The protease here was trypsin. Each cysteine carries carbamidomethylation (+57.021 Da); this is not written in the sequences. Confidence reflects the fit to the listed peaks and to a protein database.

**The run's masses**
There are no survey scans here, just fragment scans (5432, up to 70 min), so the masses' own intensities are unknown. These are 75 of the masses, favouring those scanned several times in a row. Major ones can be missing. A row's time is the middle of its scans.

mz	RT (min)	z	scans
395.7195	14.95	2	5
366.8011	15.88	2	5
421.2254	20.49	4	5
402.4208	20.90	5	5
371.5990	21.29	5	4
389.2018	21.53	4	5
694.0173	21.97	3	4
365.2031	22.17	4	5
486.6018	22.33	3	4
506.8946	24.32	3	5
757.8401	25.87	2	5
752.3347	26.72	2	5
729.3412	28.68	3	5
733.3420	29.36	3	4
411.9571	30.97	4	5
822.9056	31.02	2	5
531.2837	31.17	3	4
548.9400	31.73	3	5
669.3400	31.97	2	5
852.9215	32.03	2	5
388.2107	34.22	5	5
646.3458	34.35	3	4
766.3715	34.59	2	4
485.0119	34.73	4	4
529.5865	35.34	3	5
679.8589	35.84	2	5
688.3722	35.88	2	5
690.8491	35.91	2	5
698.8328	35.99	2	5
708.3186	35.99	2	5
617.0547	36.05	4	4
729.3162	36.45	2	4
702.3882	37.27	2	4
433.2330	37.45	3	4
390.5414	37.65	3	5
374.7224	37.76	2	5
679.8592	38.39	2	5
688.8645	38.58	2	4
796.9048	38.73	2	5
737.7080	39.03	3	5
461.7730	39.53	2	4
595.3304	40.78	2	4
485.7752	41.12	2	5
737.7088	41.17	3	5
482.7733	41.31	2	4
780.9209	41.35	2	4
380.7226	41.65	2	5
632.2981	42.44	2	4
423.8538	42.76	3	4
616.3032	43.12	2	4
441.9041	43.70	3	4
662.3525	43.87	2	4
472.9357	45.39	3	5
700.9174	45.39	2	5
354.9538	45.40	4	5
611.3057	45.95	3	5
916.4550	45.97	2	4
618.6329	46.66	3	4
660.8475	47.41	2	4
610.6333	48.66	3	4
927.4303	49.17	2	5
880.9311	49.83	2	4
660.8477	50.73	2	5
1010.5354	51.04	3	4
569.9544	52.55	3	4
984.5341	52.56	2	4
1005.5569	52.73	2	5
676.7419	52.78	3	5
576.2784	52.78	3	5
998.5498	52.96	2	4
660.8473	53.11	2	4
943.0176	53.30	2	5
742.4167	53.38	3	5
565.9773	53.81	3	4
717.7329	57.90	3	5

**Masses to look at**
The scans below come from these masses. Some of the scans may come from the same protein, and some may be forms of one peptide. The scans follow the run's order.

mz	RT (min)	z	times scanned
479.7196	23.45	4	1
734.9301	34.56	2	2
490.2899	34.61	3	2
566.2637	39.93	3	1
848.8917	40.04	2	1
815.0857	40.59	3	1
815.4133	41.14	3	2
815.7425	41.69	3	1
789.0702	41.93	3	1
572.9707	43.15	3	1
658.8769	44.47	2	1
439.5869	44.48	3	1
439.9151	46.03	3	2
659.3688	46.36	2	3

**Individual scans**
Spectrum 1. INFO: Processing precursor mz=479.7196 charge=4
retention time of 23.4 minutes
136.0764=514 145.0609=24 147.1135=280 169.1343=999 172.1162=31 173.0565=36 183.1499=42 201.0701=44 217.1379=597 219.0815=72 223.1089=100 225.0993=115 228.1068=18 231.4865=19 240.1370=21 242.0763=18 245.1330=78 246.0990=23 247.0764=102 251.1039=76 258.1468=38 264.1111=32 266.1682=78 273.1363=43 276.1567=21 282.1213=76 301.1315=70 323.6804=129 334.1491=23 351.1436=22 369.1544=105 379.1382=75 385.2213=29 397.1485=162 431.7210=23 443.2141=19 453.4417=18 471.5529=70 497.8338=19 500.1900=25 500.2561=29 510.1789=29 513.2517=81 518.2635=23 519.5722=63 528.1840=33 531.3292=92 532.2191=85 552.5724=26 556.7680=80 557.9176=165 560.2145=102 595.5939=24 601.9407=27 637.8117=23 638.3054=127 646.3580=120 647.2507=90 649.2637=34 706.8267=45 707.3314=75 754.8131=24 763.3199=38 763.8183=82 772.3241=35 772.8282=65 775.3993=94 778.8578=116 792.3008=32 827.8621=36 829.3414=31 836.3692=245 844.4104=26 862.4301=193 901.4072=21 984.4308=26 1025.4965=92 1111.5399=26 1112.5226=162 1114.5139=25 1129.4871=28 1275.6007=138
Suggested sequence: IMN[Deamidated]GSHYSYSEN[Deamidated]RVEK
ID confidence: 99%
Labelled peaks: 217.1379 is a2, 136.0764 is imm Y, 147.1135 is y1, 836.3692 is y14++, 862.4301 is y7, 557.9176 is y14+++, 1112.5226 is y9, 397.1485 is N[Deamidated]GSH internal, 1275.6007 is y10, 323.6804 is y5++, 638.3054 is y10++, 646.3580 is y5, 778.8578 is y13++, 225.0993 is SH internal, 247.0764 is MN[Deamidated] internal, 223.1089 is YS-CO internal, 775.3993 is y6, 531.3292 is y4, 1025.4965 is y8, 513.2517 is y8++, 556.7680 is y9++, 245.1330 is b2, 266.1682 is y4++, 251.1039 is YS internal, 282.1213 is GSH internal, 707.3314 is y11++ isotope, 219.0815 is MN[Deamidated]-CO internal, 301.1315 is HY internal, 471.5529 is y11+++, 519.5722 is y13+++, 706.8267 is y11++, 273.1363 is HY-CO internal, 258.1468 is y2-H2O, 173.0565 is N[Deamidated]G internal, 827.8621 is y14-NH3++, 264.1111 is GSH-H2O internal, 385.2213 is RVE internal, 844.4104 is y7-H2O, 145.0609 is GS internal, 431.7210 is y7++, 276.1567 is y2

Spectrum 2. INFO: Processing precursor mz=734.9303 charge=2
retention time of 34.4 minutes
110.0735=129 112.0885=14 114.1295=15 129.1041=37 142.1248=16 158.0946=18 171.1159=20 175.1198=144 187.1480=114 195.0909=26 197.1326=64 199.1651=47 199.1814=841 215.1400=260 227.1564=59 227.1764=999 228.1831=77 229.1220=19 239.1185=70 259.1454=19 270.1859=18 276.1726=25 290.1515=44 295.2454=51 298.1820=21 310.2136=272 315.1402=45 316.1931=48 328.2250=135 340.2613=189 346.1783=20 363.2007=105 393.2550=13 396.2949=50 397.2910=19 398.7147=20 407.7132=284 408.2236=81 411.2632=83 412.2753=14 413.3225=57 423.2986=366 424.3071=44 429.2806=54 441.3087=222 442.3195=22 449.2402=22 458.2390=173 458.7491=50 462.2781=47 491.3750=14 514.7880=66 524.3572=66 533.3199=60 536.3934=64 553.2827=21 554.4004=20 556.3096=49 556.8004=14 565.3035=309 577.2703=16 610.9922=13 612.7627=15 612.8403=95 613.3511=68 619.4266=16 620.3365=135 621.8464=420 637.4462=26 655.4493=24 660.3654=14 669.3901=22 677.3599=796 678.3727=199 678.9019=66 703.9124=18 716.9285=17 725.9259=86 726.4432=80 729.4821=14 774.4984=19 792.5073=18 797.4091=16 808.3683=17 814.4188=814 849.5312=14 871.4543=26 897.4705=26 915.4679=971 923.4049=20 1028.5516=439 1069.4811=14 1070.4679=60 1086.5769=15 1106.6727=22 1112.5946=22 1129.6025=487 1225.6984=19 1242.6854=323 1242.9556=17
Suggested sequence: LILTLTHGSAVSTR
ID confidence: 99%
Labelled peaks: 227.1764 is b2, 915.4679 is y9, 199.1814 is a2, 814.4188 is y8, 677.3599 is y7, 1129.6025 is y11, 1028.5516 is y10, 621.8464 is y12++, 423.2986 is b4-H2O, 1242.6854 is y12, 565.3035 is y11++, 407.7132 is y8++, 310.2136 is ILT-H2O internal, 215.1400 is LT internal, 441.3087 is b4, 340.2613 is b3, 458.2390 is y9++, 175.1198 is y1, 328.2250 is ILT internal, 620.3365 is y6, 110.0735 is imm H, 363.2007 is y3, 612.8403 is y12-H2O++, 725.9259 is precursor-H2O++, 669.3901 is y13-H2O++, 158.0946 is y1-NH3, 792.5073 is b7, 849.5312 is b8, 112.0885 is imm R-NH3

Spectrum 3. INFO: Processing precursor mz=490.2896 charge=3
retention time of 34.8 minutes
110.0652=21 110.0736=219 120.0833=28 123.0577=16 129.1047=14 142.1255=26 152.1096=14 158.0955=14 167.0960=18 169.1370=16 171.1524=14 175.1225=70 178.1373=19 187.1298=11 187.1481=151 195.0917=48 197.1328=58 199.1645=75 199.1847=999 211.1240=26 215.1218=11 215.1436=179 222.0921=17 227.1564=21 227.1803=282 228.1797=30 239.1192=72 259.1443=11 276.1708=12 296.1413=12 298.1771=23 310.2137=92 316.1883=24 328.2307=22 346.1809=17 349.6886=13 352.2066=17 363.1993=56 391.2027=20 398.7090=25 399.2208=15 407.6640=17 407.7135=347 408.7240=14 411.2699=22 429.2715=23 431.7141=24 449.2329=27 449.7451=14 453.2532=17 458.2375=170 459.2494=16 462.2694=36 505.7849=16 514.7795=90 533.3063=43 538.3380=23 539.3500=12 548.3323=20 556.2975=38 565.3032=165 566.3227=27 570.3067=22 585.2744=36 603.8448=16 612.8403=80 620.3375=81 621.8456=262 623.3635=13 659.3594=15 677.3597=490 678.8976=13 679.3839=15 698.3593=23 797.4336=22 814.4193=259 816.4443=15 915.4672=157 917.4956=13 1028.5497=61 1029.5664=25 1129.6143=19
Same neutral mass as scan 2, in a different charge state and at about the same time. Recurring here: that scan's y7, y8, y8++, y9, y9++, y10, y11++ and y12++.
Suggested sequence: LILTLTHGSAVSTR
ID confidence: 99%
Labelled peaks: 677.3597 is y7, 407.7135 is y8++, 621.8456 is y12++, 814.4193 is y8, 110.0736 is imm H, 458.2375 is y9++, 565.3032 is y11++, 915.4672 is y9, 514.7795 is y10++, 620.3375 is y6, 612.8403 is y12-H2O++, 1028.5497 is y10, 363.1993 is y3, 533.3063 is y5, 556.2975 is y11-H2O++, 462.2694 is y4, 449.2329 is y9-H2O++, 398.7090 is y8-H2O++, 316.1883 is TLT internal, 429.2715 is LTLT internal, 298.1771 is TLT-H2O internal, 158.0955 is y1-NH3, 276.1708 is y2, 259.1443 is y2-NH3

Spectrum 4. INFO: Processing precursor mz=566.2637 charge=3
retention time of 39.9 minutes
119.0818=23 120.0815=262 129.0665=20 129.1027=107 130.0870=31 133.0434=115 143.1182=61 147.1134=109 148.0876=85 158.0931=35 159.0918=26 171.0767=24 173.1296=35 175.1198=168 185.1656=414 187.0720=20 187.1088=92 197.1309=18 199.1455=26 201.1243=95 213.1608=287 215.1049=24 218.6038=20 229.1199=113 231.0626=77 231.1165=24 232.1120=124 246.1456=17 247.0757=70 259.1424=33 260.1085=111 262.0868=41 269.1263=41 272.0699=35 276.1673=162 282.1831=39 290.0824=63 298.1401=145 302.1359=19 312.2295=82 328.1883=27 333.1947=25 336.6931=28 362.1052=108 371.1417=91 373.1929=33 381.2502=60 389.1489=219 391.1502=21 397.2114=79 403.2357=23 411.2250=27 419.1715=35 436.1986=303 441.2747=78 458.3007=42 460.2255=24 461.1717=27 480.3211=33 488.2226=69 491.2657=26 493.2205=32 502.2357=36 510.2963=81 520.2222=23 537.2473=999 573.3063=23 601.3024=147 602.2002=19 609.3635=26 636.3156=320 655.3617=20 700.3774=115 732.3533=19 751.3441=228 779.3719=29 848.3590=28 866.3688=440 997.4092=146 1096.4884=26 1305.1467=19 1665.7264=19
Suggested sequence: LVVECVMN[Deamidated]N[Deamidated]VTCTR
ID confidence: 99%
Labelled peaks: 537.2473 is y4, 866.3688 is y7, 185.1656 is a2, 636.3156 is y5, 436.1986 is y3, 213.1608 is b2, 751.3441 is y6, 389.1489 is VEC internal, 175.1198 is y1, 276.1673 is y2, 601.3024 is b5, 997.4092 is y8, 232.1120 is CV-CO internal, 700.3774 is b6, 133.0434 is imm C(cam), 229.1199 is VE internal, 260.1085 is CV internal, 362.1052 is MN[Deamidated]N[Deamidated] internal, 201.1243 is VT internal, 187.1088 is N[Deamidated]V-CO internal, 371.1417 is VEC-H2O internal, 312.2295 is b3, 441.2747 is b4, 231.0626 is N[Deamidated]N[Deamidated] internal, 247.0757 is MN[Deamidated] internal, 488.2226 is VVEC internal, 290.0824 is EC internal, 269.1263 is y4++, 262.0868 is TC internal, 173.1296 is VT-CO internal, 419.1715 is y3-NH3, 158.0931 is y1-NH3, 272.0699 is EC-H2O internal, 259.1424 is y2-NH3, 848.3590 is y7-H2O, 461.1717 is VMN[Deamidated]N[Deamidated] internal, 328.1883 is VVE internal, 1096.4884 is y9, 199.1455 is VV internal, 231.1165 is VM internal, 215.1049 is N[Deamidated]V internal, 573.3063 is a5, 520.2222 is y4-NH3, 391.1502 is CVM internal, 218.6038 is y3++

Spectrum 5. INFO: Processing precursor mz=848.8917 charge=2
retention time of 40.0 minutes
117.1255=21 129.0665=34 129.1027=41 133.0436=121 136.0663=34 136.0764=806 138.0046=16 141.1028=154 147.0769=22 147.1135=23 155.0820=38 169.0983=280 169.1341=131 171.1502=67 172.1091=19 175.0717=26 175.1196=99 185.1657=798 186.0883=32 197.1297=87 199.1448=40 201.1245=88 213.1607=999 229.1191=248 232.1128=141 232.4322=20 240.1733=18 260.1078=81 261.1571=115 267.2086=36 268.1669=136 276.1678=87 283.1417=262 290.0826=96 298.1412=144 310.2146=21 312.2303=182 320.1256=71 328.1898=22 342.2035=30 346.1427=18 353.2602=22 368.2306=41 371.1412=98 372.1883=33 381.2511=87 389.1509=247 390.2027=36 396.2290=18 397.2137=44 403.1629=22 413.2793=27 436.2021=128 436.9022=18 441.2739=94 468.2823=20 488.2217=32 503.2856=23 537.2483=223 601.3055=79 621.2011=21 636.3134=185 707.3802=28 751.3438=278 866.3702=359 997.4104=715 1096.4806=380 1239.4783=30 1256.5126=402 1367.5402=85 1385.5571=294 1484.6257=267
The same neutral mass as scan 4, at another charge and at about the same time. Recurring here: scan 4's y2, y3, y4, y5, y6, y7, y8 and y9.
Suggested sequence: LVVECVMN[Deamidated]N[Deamidated]VTCTR
ID confidence: 99%
Labelled peaks: 213.1607 is b2, 185.1657 is a2, 997.4104 is y8, 1256.5126 is y10, 1096.4806 is y9, 866.3702 is y7, 1385.5571 is y11, 751.3438 is y6, 1484.6257 is y12, 229.1191 is VE internal, 389.1509 is VEC internal, 537.2483 is y4, 636.3134 is y5, 312.2303 is b3, 232.1128 is CV-CO internal, 436.2021 is y3, 133.0436 is imm C(cam), 175.1196 is y1, 371.1412 is VEC-H2O internal, 290.0826 is EC internal, 441.2739 is b4, 201.1245 is VT internal, 276.1678 is y2, 1367.5402 is y11-H2O, 260.1078 is CV internal, 601.3055 is b5, 171.1502 is VV-CO internal, 199.1448 is VV internal, 488.2217 is VVEC internal, 1239.4783 is y10-NH3, 413.2793 is a4, 328.1898 is VVE internal, 346.1427 is VMN[Deamidated] internal

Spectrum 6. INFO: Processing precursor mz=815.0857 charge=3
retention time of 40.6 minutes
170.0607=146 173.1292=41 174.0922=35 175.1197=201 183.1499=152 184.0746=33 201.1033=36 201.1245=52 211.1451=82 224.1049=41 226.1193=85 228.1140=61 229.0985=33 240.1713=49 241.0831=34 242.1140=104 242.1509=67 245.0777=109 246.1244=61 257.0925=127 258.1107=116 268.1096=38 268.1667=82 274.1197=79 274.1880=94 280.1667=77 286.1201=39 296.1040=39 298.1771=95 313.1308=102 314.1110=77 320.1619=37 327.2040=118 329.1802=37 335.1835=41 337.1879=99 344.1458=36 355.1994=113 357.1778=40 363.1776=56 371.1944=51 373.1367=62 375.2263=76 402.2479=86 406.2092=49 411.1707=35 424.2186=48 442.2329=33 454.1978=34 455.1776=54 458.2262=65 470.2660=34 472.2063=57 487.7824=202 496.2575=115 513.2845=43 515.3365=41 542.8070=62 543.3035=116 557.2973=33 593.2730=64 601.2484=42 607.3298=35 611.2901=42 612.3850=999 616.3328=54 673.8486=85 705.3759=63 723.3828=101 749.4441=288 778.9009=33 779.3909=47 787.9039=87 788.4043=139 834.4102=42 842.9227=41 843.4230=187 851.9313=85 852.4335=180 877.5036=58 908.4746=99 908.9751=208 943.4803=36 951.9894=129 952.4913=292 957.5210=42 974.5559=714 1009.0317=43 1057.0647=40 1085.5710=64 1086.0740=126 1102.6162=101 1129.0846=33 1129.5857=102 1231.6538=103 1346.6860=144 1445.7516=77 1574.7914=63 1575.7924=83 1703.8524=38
Suggested sequence: WSGPLSLQEVDEQPQHPLQVR
ID confidence: 99%
Labelled peaks: 612.3850 is y5, 974.5559 is y8, 749.4441 is y6, 908.9751 is y15++ isotope, 487.7824 is y8++, 175.1197 is y1, 843.4230 is y14-NH3++, 852.4335 is b8-NH3, 183.1499 is PL-CO internal, 1346.6860 is y11, 788.4043 is y13++ isotope, 951.9894 is y16++, 1086.0740 is y19++ isotope, 258.1107 is QE internal, 543.3035 is y9-NH3++, 355.1994 is SGPL internal, 245.0777 is DE internal, 242.1140 is SGP internal, 1231.6538 is y10, 313.1308 is b3-H2O, 1102.6162 is y9, 723.3828 is y12++, 908.4746 is y15++, 298.1771 is PLS internal, 274.1880 is y2, 787.9039 is y13++, 402.2479 is y3, 226.1193 is QP internal, 673.8486 is y11++, 851.9313 is y14++, 1575.7924 is y13 isotope, 211.1451 is PL internal, 268.1667 is GPL internal, 274.1197 is b2, 1445.7516 is y12, 280.1667 is PLS-H2O internal, 375.2263 is y6++, 242.1509 is LQ internal, 458.2262 is SLQE internal, 1085.5710 is y19++, 1574.7914 is y13, 373.1367 is DEQ internal, 246.1244 is a2, 877.5036 is y7, 472.2063 is QEVD internal, 363.1776 is PQH internal, 616.3328 is y10++, 201.1245 is LS internal, 371.1944 is LQE internal, 779.3909 is y13-NH3++, 957.5210 is y8-NH3, 173.1292 is LS-CO internal, 842.9227 is y14-H2O++, 224.1049 is SGP-H2O internal, 515.3365 is y4, 357.1778 is QEV internal, 1057.0647 is y18++, 329.1802 is SLQ internal, 344.1458 is EVD internal, 943.4803 is y16-NH3++, 607.3298 is y10-H2O++, 470.2660 is LQEV internal, 778.9009 is y13-H2O++, 1129.0846 is y20++

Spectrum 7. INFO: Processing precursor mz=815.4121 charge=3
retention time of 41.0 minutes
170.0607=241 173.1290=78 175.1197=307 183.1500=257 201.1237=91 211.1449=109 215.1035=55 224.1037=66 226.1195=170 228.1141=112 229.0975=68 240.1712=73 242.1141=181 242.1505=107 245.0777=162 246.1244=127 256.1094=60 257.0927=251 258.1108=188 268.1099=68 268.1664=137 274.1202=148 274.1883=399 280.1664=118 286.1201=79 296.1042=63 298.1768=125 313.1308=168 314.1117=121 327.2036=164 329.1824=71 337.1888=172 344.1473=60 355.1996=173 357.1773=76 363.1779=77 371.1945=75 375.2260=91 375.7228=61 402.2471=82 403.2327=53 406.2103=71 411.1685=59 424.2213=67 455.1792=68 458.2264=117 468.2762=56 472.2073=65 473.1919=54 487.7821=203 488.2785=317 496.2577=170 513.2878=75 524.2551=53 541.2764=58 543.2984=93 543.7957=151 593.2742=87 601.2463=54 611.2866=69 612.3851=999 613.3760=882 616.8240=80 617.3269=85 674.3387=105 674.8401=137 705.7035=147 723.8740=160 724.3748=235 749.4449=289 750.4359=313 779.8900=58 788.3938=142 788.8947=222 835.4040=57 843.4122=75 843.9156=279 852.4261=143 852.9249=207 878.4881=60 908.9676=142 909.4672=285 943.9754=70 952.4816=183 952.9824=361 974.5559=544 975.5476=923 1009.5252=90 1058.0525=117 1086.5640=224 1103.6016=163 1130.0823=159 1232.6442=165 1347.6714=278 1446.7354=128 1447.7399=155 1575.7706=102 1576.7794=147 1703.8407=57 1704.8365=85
Relative to scan 6, this peptide measures about 0.98 Da heavier. The peaks in common include that scan's b2, y1, y2, y3, y5, y6 and y6++. Shifted by that mass, divided by the ion's charge: scan 6's y7 to 878.4881, y8 to 975.5476, y8++ to 488.2785, y9 to 1103.6016, y10 to 1232.6442.
Suggested sequence: WSGPLSLQEVDEQPQ[Deamidated]HPLQVR
ID confidence: 85%
Runners-up: WSGPLSLQEVDEQ[Deamidated]PQHPLQVR (10%); WSGPLSLQEVDEQPQHPLQ[Deamidated]VR (5%)
Labelled peaks (best match): 612.3851 is y5, 975.5476 is y8, 274.1883 is y2, 952.9824 is y16++ isotope, 488.2785 is y8++, 175.1197 is y1, 749.4449 is y6, 909.4672 is y15++ isotope, 843.9156 is y14-NH3++, 1347.6714 is y11, 183.1500 is PL-CO internal, 724.3748 is y19+++, 1086.5640 is y9-NH3, 788.8947 is y13++ isotope, 852.9249 is y14++ isotope, 258.1108 is QE internal, 952.4816 is y16++, 242.1141 is SGP internal, 355.1996 is SGPL internal, 226.1195 is QP internal, 313.1308 is b3-H2O, 1232.6442 is y10, 1103.6016 is y9, 245.0777 is DE internal, 723.8740 is y12++, 1447.7399 is y12 isotope, 543.7957 is y9-NH3++, 274.1202 is b2, 1576.7794 is y13 isotope, 852.4261 is y14++, 908.9676 is y15++, 788.3938 is y13++, 674.8401 is y11++ isotope, 268.1664 is GPL internal, 1446.7354 is y12, 246.1244 is a2, 298.1768 is PLS internal, 280.1664 is PLS-H2O internal, 458.2264 is SLQE internal, 211.1449 is PL internal, 242.1505 is LQ internal, 674.3387 is y11++, 1575.7706 is y13, 375.2260 is y6++, 201.1237 is LS internal, 617.3269 is y10++ isotope, 1704.8365 is y14 isotope, 402.2471 is y3, 616.8240 is y10++, 173.1290 is LS-CO internal, 357.1773 is QEV internal, 513.2878 is a5, 371.1945 is LQE internal, 843.4122 is y14-H2O++, 329.1824 is SLQ internal, 943.9754 is y16-NH3++, 224.1037 is SGP-H2O internal, 472.2073 is QEVD internal, 344.1473 is EVD internal, 256.1094 is b2-H2O, 878.4881 is y7, 541.2764 is b5, 1703.8407 is y14, 215.1035 is VD internal, 473.1919 is EVDE internal

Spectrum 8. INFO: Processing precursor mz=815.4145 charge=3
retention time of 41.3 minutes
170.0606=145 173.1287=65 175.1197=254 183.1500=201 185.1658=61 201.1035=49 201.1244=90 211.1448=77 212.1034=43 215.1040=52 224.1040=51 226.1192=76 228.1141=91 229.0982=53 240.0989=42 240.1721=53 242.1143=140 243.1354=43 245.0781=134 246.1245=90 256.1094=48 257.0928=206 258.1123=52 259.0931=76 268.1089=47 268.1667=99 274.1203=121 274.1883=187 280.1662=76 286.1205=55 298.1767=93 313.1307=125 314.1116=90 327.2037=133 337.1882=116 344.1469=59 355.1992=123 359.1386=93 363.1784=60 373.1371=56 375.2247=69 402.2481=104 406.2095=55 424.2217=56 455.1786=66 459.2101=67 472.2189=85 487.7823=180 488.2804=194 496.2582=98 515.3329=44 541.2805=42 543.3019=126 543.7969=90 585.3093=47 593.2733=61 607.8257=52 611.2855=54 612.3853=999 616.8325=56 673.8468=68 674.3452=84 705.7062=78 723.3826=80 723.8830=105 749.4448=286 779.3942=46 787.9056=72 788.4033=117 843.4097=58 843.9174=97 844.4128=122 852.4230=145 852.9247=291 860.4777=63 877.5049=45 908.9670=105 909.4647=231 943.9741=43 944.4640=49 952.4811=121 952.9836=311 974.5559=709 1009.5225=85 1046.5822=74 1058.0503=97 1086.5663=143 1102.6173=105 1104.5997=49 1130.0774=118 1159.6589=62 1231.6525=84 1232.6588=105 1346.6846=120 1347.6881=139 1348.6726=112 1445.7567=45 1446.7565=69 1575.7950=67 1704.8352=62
The same precursor as scan 7 and at about the same time. A modification may sit on another residue here, which would move the fragments between the two sites. Shared peaks include scan 7's y2, y3, y5, y6, y6++, y14++, y15++ and y16++.
Suggested sequence: WSGPLSLQ[Deamidated]EVDEQPQHPLQVR
ID confidence: 95%
Labelled peaks: 612.3853 is y5, 974.5559 is y8, 852.9247 is y14++ isotope, 749.4448 is y6, 175.1197 is y1, 183.1500 is PL-CO internal, 488.2804 is y8++ isotope, 274.1883 is y2, 487.7823 is y8++, 852.4230 is y14++, 242.1143 is SGP internal, 1347.6881 is y11 isotope, 245.0781 is DE internal, 543.3019 is y9-NH3++, 313.1307 is b3-H2O, 355.1992 is SGPL internal, 844.4128 is y14-NH3++ isotope, 274.1203 is b2, 952.4811 is y16++, 1346.6846 is y11, 788.4033 is y13++ isotope, 908.9670 is y15++, 1232.6588 is y10 isotope, 723.8830 is y12++ isotope, 1102.6173 is y9, 402.2481 is y3, 268.1667 is GPL internal, 843.9174 is y14-NH3++, 298.1767 is PLS internal, 201.1244 is LS internal, 246.1245 is a2, 1231.6525 is y10, 674.3452 is y11++ isotope, 723.3826 is y12++, 211.1448 is PL internal, 226.1192 is QP internal, 280.1662 is PLS-H2O internal, 259.0931 is Q[Deamidated]E internal, 787.9056 is y13++, 1446.7565 is y12 isotope, 375.2247 is y6++, 673.8468 is y11++, 459.2101 is SLQ[Deamidated]E internal, 173.1287 is LS-CO internal, 860.4777 is y7-NH3, 363.1784 is PQH internal, 344.1469 is EVD internal, 373.1371 is DEQ internal, 607.8257 is y10-NH3++, 215.1040 is VD internal, 224.1040 is SGP-H2O internal, 256.1094 is b2-H2O, 779.3942 is y13-NH3++, 1445.7567 is y12, 877.5049 is y7, 515.3329 is y4, 243.1354 is LQ[Deamidated] internal, 943.9741 is y16-NH3++, 541.2805 is b5

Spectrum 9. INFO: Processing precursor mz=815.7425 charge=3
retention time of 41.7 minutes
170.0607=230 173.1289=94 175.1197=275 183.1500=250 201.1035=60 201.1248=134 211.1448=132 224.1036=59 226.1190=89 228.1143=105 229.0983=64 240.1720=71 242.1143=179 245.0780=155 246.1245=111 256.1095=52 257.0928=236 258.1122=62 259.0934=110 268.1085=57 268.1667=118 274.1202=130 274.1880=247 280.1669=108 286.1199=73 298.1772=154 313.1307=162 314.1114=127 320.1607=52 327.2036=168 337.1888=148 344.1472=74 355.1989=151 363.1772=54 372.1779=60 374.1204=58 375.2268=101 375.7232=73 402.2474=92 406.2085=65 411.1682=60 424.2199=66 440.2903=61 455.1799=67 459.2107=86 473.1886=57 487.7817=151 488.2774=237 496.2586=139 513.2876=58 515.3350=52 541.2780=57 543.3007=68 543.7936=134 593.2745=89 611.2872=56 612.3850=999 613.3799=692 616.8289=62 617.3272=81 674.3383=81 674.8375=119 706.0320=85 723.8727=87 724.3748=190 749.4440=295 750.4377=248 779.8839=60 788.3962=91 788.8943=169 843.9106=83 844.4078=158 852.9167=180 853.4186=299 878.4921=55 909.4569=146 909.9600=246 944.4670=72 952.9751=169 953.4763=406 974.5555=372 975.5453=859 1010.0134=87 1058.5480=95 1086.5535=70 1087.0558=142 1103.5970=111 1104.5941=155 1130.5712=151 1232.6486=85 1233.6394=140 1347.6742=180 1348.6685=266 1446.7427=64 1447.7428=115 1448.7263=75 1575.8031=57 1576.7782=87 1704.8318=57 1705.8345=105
Relative to scan 8, this peptide measures about 0.98 Da heavier. The peaks in common include scan 8's b5, y1, y2, y3, y4, y5, y6 and y6++. Moved by the same mass, divided by the ion's charge: scan 8's y7 to 878.4921, y8 to 975.5453, y8++ to 488.2774, y9 to 1103.5970, y10 to 1232.6486.
Suggested sequence: WSGPLSLQ[Deamidated]EVDEQPQ[Deamidated]HPLQVR
ID confidence: 85%
Runners-up: WSGPLSLQ[Deamidated]EVDEQ[Deamidated]PQHPLQVR (15%)
Labelled peaks (best match): 612.3850 is y5, 975.5453 is y8, 853.4186 is b8-NH3, 749.4440 is y6, 175.1197 is y1, 1348.6685 is y11 isotope, 183.1500 is PL-CO internal, 274.1880 is y2, 909.9600 is y15++ isotope, 488.2774 is y8++, 852.9167 is y14++, 1347.6742 is y11, 242.1143 is SGP internal, 952.9751 is y16++, 788.8943 is y13++ isotope, 313.1307 is b3-H2O, 844.4078 is y14-NH3++, 245.0780 is DE internal, 298.1772 is PLS internal, 355.1989 is SGPL internal, 909.4569 is y15++, 1087.0558 is y19++ isotope, 201.1248 is LS internal, 543.7936 is y9-NH3++, 211.1448 is PL internal, 274.1202 is b2, 674.8375 is y11++ isotope, 268.1667 is GPL internal, 246.1245 is a2, 1103.5970 is y9, 259.0934 is Q[Deamidated]E internal, 280.1669 is PLS-H2O internal, 1705.8345 is y14 isotope, 375.2268 is y6++, 173.1289 is LS-CO internal, 402.2474 is y3, 788.3962 is y13++, 226.1190 is QP internal, 723.8727 is y12++, 459.2107 is SLQ[Deamidated]E internal, 1232.6486 is y10, 843.9106 is y14-H2O++, 617.3272 is y10++ isotope, 674.3383 is y11++, 344.1472 is EVD internal, 944.4670 is y16-NH3++, 1086.5535 is y19++, 1446.7427 is y12, 258.1122 is EQ internal, 616.8289 is y10++, 779.8839 is y13-NH3++, 372.1779 is LQ[Deamidated]E internal, 224.1036 is SGP-H2O internal, 513.2876 is a5, 473.1886 is Q[Deamidated]EVD internal, 1575.8031 is y13, 1704.8318 is y14, 541.2780 is b5, 878.4921 is y7, 515.3350 is y4, 256.1095 is b2-H2O

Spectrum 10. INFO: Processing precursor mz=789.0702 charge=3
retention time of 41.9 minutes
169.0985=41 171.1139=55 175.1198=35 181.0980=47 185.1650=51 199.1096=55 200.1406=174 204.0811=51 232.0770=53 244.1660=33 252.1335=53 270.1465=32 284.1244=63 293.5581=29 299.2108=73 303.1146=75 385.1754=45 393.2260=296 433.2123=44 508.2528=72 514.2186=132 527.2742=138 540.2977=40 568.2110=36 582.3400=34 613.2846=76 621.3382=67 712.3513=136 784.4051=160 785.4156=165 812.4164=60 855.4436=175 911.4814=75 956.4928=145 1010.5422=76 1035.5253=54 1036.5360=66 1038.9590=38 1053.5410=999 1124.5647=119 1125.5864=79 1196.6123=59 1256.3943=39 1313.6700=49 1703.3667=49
Suggested sequence: AKVPADTEVVCAAPTAYIDFAR
ID confidence: 99%
Labelled peaks: 1053.5410 is y9, 393.2260 is y3, 855.4436 is y7, 200.1406 is b2, 784.4051 is y6, 956.4928 is y8, 527.2742 is y9++, 514.2186 is PADTE internal, 1124.5647 is y10, 1010.5422 is b10, 613.2846 is PADTEV internal, 303.1146 is CAA internal, 911.4814 is b9, 299.2108 is b3, 508.2528 is y4, 621.3382 is y5, 1036.5360 is y9-H2O isotope, 284.1244 is PAD internal, 812.4164 is b8, 171.1139 is PT-CO internal, 199.1096 is PT internal, 1035.5253 is y9-H2O, 232.0770 is CA internal, 252.1335 is APT-H2O internal, 204.0811 is CA-CO internal, 181.0980 is PT-H2O internal, 385.1754 is PADT internal, 433.2123 is PTAY internal, 169.0985 is PA internal, 175.1198 is y1, 270.1465 is APT internal

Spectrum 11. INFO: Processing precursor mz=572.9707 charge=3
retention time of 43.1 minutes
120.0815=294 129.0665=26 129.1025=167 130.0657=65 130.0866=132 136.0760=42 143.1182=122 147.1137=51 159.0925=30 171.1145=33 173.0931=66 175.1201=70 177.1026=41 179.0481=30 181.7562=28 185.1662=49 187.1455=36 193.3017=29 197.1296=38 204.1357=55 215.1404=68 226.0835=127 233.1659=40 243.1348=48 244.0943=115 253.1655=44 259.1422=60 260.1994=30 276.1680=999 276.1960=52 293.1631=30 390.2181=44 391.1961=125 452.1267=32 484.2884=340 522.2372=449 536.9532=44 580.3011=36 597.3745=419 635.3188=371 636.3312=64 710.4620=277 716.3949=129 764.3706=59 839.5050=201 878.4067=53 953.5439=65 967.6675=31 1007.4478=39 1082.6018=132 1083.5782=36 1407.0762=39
Suggested sequence: IRVDILENEIMDTR
ID confidence: 99%
Labelled peaks: 276.1680 is y2, 522.2372 is y4, 597.3745 is b5, 635.3188 is y5, 484.2884 is b4, 710.4620 is b6, 839.5050 is b7, 1082.6018 is b9, 226.0835 is EN-H2O internal, 391.1961 is y3, 244.0943 is EN internal, 175.1201 is y1, 215.1404 is LE-CO internal, 953.5439 is b8, 259.1422 is y2-NH3, 764.3706 is y6, 878.4067 is y7, 243.1348 is LE internal, 253.1655 is b2-NH3, 1007.4478 is y8

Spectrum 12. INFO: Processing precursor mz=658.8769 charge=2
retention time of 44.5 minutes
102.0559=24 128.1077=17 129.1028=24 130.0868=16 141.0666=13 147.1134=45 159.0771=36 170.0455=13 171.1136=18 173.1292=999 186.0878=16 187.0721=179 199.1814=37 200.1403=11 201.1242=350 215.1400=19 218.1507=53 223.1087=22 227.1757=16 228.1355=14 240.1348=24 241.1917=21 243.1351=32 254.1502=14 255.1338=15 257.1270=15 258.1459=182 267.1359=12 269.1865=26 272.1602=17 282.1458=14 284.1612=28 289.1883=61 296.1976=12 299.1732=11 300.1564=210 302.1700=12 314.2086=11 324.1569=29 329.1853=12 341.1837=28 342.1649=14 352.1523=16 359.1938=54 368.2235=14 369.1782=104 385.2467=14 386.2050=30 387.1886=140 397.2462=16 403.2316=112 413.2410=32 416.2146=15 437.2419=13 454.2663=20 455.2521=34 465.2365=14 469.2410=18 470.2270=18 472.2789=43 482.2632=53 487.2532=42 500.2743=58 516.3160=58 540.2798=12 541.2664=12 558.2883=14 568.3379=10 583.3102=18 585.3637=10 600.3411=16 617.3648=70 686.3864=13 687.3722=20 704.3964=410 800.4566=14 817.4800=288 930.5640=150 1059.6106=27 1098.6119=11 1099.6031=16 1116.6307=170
Suggested sequence: SLGELISTLNAAK
ID confidence: 99%
Labelled peaks: 173.1292 is a2, 704.3964 is y7, 201.1242 is b2, 817.4800 is y8, 300.1564 is LGE internal, 258.1459 is b3, 187.0721 is GE internal, 1116.6307 is y11, 930.5640 is y9, 387.1886 is b4, 403.2316 is y4, 369.1782 is b4-H2O, 617.3648 is y6, 289.1883 is y3, 516.3160 is y5, 500.2743 is b5, 359.1938 is a4, 218.1507 is y2, 482.2632 is b5-H2O, 147.1134 is y1, 472.2789 is a5, 199.1814 is LI-CO internal, 159.0771 is GE-CO internal, 413.2410 is LGEL internal, 243.1351 is EL internal, 386.2050 is y4-NH3, 284.1612 is IST-H2O internal, 1059.6106 is y10, 129.1028 is y1-H2O, 240.1348 is b3-H2O, 102.0559 is imm E, 687.3722 is y7-NH3, 215.1400 is TL internal, 171.1136 is LG internal, 272.1602 is y3-NH3, 186.0878 is NA internal, 130.0868 is y1-NH3, 600.3411 is y6-NH3, 227.1757 is LI internal, 1099.6031 is b11, 257.1270 is NAA internal, 416.2146 is STLN internal, 800.4566 is y8-NH3, 228.1355 is LN internal, 282.1458 is LGE-H2O internal, 686.3864 is y7-H2O, 296.1976 is LIS-H2O internal, 302.1700 is IST internal, 329.1853 is TLN internal, 299.1732 is LNA internal, 200.1403 is y2-H2O, 314.2086 is LIS internal, 1098.6119 is y11-H2O

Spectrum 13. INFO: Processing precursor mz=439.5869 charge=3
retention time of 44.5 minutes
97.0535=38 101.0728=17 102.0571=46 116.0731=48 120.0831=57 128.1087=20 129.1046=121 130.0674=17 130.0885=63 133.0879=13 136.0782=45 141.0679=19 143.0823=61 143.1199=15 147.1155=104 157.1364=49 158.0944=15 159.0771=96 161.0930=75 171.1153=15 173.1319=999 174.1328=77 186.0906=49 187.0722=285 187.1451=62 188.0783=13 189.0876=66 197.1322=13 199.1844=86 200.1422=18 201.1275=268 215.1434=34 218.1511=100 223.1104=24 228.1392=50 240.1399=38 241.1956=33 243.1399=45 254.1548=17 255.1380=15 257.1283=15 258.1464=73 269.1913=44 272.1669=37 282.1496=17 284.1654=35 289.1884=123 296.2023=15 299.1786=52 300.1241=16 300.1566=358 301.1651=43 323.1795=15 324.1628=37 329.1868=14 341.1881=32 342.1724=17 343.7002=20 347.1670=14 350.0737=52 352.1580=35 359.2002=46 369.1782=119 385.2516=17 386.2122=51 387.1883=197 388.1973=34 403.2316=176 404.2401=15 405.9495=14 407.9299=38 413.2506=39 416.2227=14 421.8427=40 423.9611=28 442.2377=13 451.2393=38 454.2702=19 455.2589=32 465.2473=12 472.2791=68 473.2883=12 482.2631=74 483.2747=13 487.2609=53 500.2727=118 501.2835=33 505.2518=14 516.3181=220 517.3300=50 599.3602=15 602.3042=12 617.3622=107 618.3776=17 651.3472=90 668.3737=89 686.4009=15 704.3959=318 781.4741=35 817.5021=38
Same neutral mass as scan 12, at another charge and at about the same time. Shared peaks include that scan's b5, y1, y2, y3, y4, y5, y6 and y7.
Suggested sequence: SLGELISTLNAAK
ID confidence: 99%
Labelled peaks: 173.1319 is a2, 300.1566 is LGE internal, 704.3959 is y7, 187.0722 is GE internal, 516.3181 is y5, 387.1883 is b4, 403.2316 is y4, 289.1884 is y3, 369.1782 is b4-H2O, 500.2727 is b5, 617.3622 is y6, 147.1155 is y1, 218.1511 is y2, 159.0771 is GE-CO internal, 161.0930 is ST-CO internal, 482.2631 is b5-H2O, 258.1464 is b3, 472.2791 is a5, 189.0876 is ST internal, 130.0885 is y1-NH3, 143.0823 is AA internal, 343.7002 is y7-H2O++, 200.1422 is y2-H2O, 171.1153 is LG internal, 599.3602 is y6-H2O, 143.1199 is LG-CO internal

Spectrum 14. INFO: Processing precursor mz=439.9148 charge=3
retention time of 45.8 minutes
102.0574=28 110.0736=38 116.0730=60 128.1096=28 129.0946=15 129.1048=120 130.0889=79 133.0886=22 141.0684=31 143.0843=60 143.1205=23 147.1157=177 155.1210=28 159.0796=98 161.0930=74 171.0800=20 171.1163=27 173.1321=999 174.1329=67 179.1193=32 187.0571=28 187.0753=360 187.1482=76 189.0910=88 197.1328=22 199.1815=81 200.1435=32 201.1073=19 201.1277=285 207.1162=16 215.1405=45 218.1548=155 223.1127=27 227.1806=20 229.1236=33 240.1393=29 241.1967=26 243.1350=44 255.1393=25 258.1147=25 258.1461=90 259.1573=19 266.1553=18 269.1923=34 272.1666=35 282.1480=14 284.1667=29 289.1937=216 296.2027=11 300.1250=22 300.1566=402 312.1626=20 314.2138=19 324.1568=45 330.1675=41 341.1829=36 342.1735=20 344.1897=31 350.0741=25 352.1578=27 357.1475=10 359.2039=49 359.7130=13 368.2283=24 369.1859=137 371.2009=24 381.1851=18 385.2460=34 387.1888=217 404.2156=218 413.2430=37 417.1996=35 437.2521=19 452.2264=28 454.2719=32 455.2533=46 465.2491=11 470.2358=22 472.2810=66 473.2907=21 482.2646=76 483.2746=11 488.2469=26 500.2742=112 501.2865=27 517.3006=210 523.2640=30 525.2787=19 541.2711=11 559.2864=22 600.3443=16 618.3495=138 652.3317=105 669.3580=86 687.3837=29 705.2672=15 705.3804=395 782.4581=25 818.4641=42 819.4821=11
Compared with scan 12, this peptide measures about 0.98 Da heavier. Shared peaks include scan 12's b3, b4, b5 and y1. Shifted by that mass: scan 12's y4 to 404.2156, y5 to 517.3006, y6 to 618.3495, y7 to 705.3804, y8 to 818.4641.
Suggested sequence: SLGELISTLN[Deamidated]AAK
ID confidence: 99%
Labelled peaks: 173.1321 is a2, 300.1566 is LGE internal, 705.3804 is y7, 404.2156 is y4, 387.1888 is b4, 517.3006 is y5, 147.1157 is y1, 618.3495 is y6, 500.2742 is b5, 258.1461 is b3, 130.0889 is y1-NH3, 482.2646 is b5-H2O, 472.2810 is a5, 818.4641 is y8, 330.1675 is TLN[Deamidated] internal, 413.2430 is LGEL internal, 417.1996 is STLN[Deamidated] internal, 344.1897 is y7-H2O++, 259.1573 is y5++, 600.3443 is y6-H2O, 282.1480 is LGE-H2O internal

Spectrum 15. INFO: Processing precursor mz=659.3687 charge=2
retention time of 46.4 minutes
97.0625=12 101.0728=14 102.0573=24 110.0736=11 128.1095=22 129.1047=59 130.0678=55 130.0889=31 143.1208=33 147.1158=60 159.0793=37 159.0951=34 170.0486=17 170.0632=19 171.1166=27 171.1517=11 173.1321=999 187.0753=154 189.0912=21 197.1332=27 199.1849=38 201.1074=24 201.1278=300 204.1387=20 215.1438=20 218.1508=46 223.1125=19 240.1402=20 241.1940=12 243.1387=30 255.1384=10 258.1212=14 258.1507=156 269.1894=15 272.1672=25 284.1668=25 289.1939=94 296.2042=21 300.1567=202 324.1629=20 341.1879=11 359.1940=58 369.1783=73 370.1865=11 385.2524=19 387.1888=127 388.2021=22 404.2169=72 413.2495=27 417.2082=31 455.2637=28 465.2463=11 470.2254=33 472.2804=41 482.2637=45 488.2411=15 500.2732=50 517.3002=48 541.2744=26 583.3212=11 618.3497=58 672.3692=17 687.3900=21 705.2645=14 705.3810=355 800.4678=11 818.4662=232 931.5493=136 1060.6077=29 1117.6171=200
The same neutral mass as scan 14, at another charge. The peaks in common include scan 14's b4, b5, y4, y5, y6, y7 and y8.
Suggested sequence: SLGELISTLN[Deamidated]AAK
ID confidence: 99%
Labelled peaks: 705.3810 is y7, 818.4662 is y8, 300.1567 is LGE internal, 1117.6171 is y11, 931.5493 is y9, 387.1888 is b4, 369.1783 is b4-H2O, 404.2169 is y4, 618.3497 is y6, 359.1940 is a4, 500.2732 is b5, 517.3002 is y5, 218.1508 is y2, 482.2637 is b5-H2O, 472.2804 is a5

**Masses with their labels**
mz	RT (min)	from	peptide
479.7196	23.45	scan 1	IMN[Deamidated]GSHYSYSEN[Deamidated]RVEK
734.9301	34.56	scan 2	LILTLTHGSAVSTR
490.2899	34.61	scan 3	LILTLTHGSAVSTR
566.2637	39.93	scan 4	LVVECVMN[Deamidated]N[Deamidated]VTCTR
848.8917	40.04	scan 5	LVVECVMN[Deamidated]N[Deamidated]VTCTR
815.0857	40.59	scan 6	WSGPLSLQEVDEQPQHPLQVR
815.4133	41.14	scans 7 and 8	WSGPLSLQ[Deamidated]EVDEQPQHPLQVR
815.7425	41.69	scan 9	WSGPLSLQ[Deamidated]EVDEQPQ[Deamidated]HPLQVR (site uncertain)
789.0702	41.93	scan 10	AKVPADTEVVCAAPTAYIDFAR
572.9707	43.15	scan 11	IRVDILENEIMDTR
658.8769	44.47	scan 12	SLGELISTLNAAK
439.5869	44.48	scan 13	SLGELISTLNAAK
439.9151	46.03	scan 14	SLGELISTLN[Deamidated]AAK
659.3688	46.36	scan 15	SLGELISTLN[Deamidated]AAK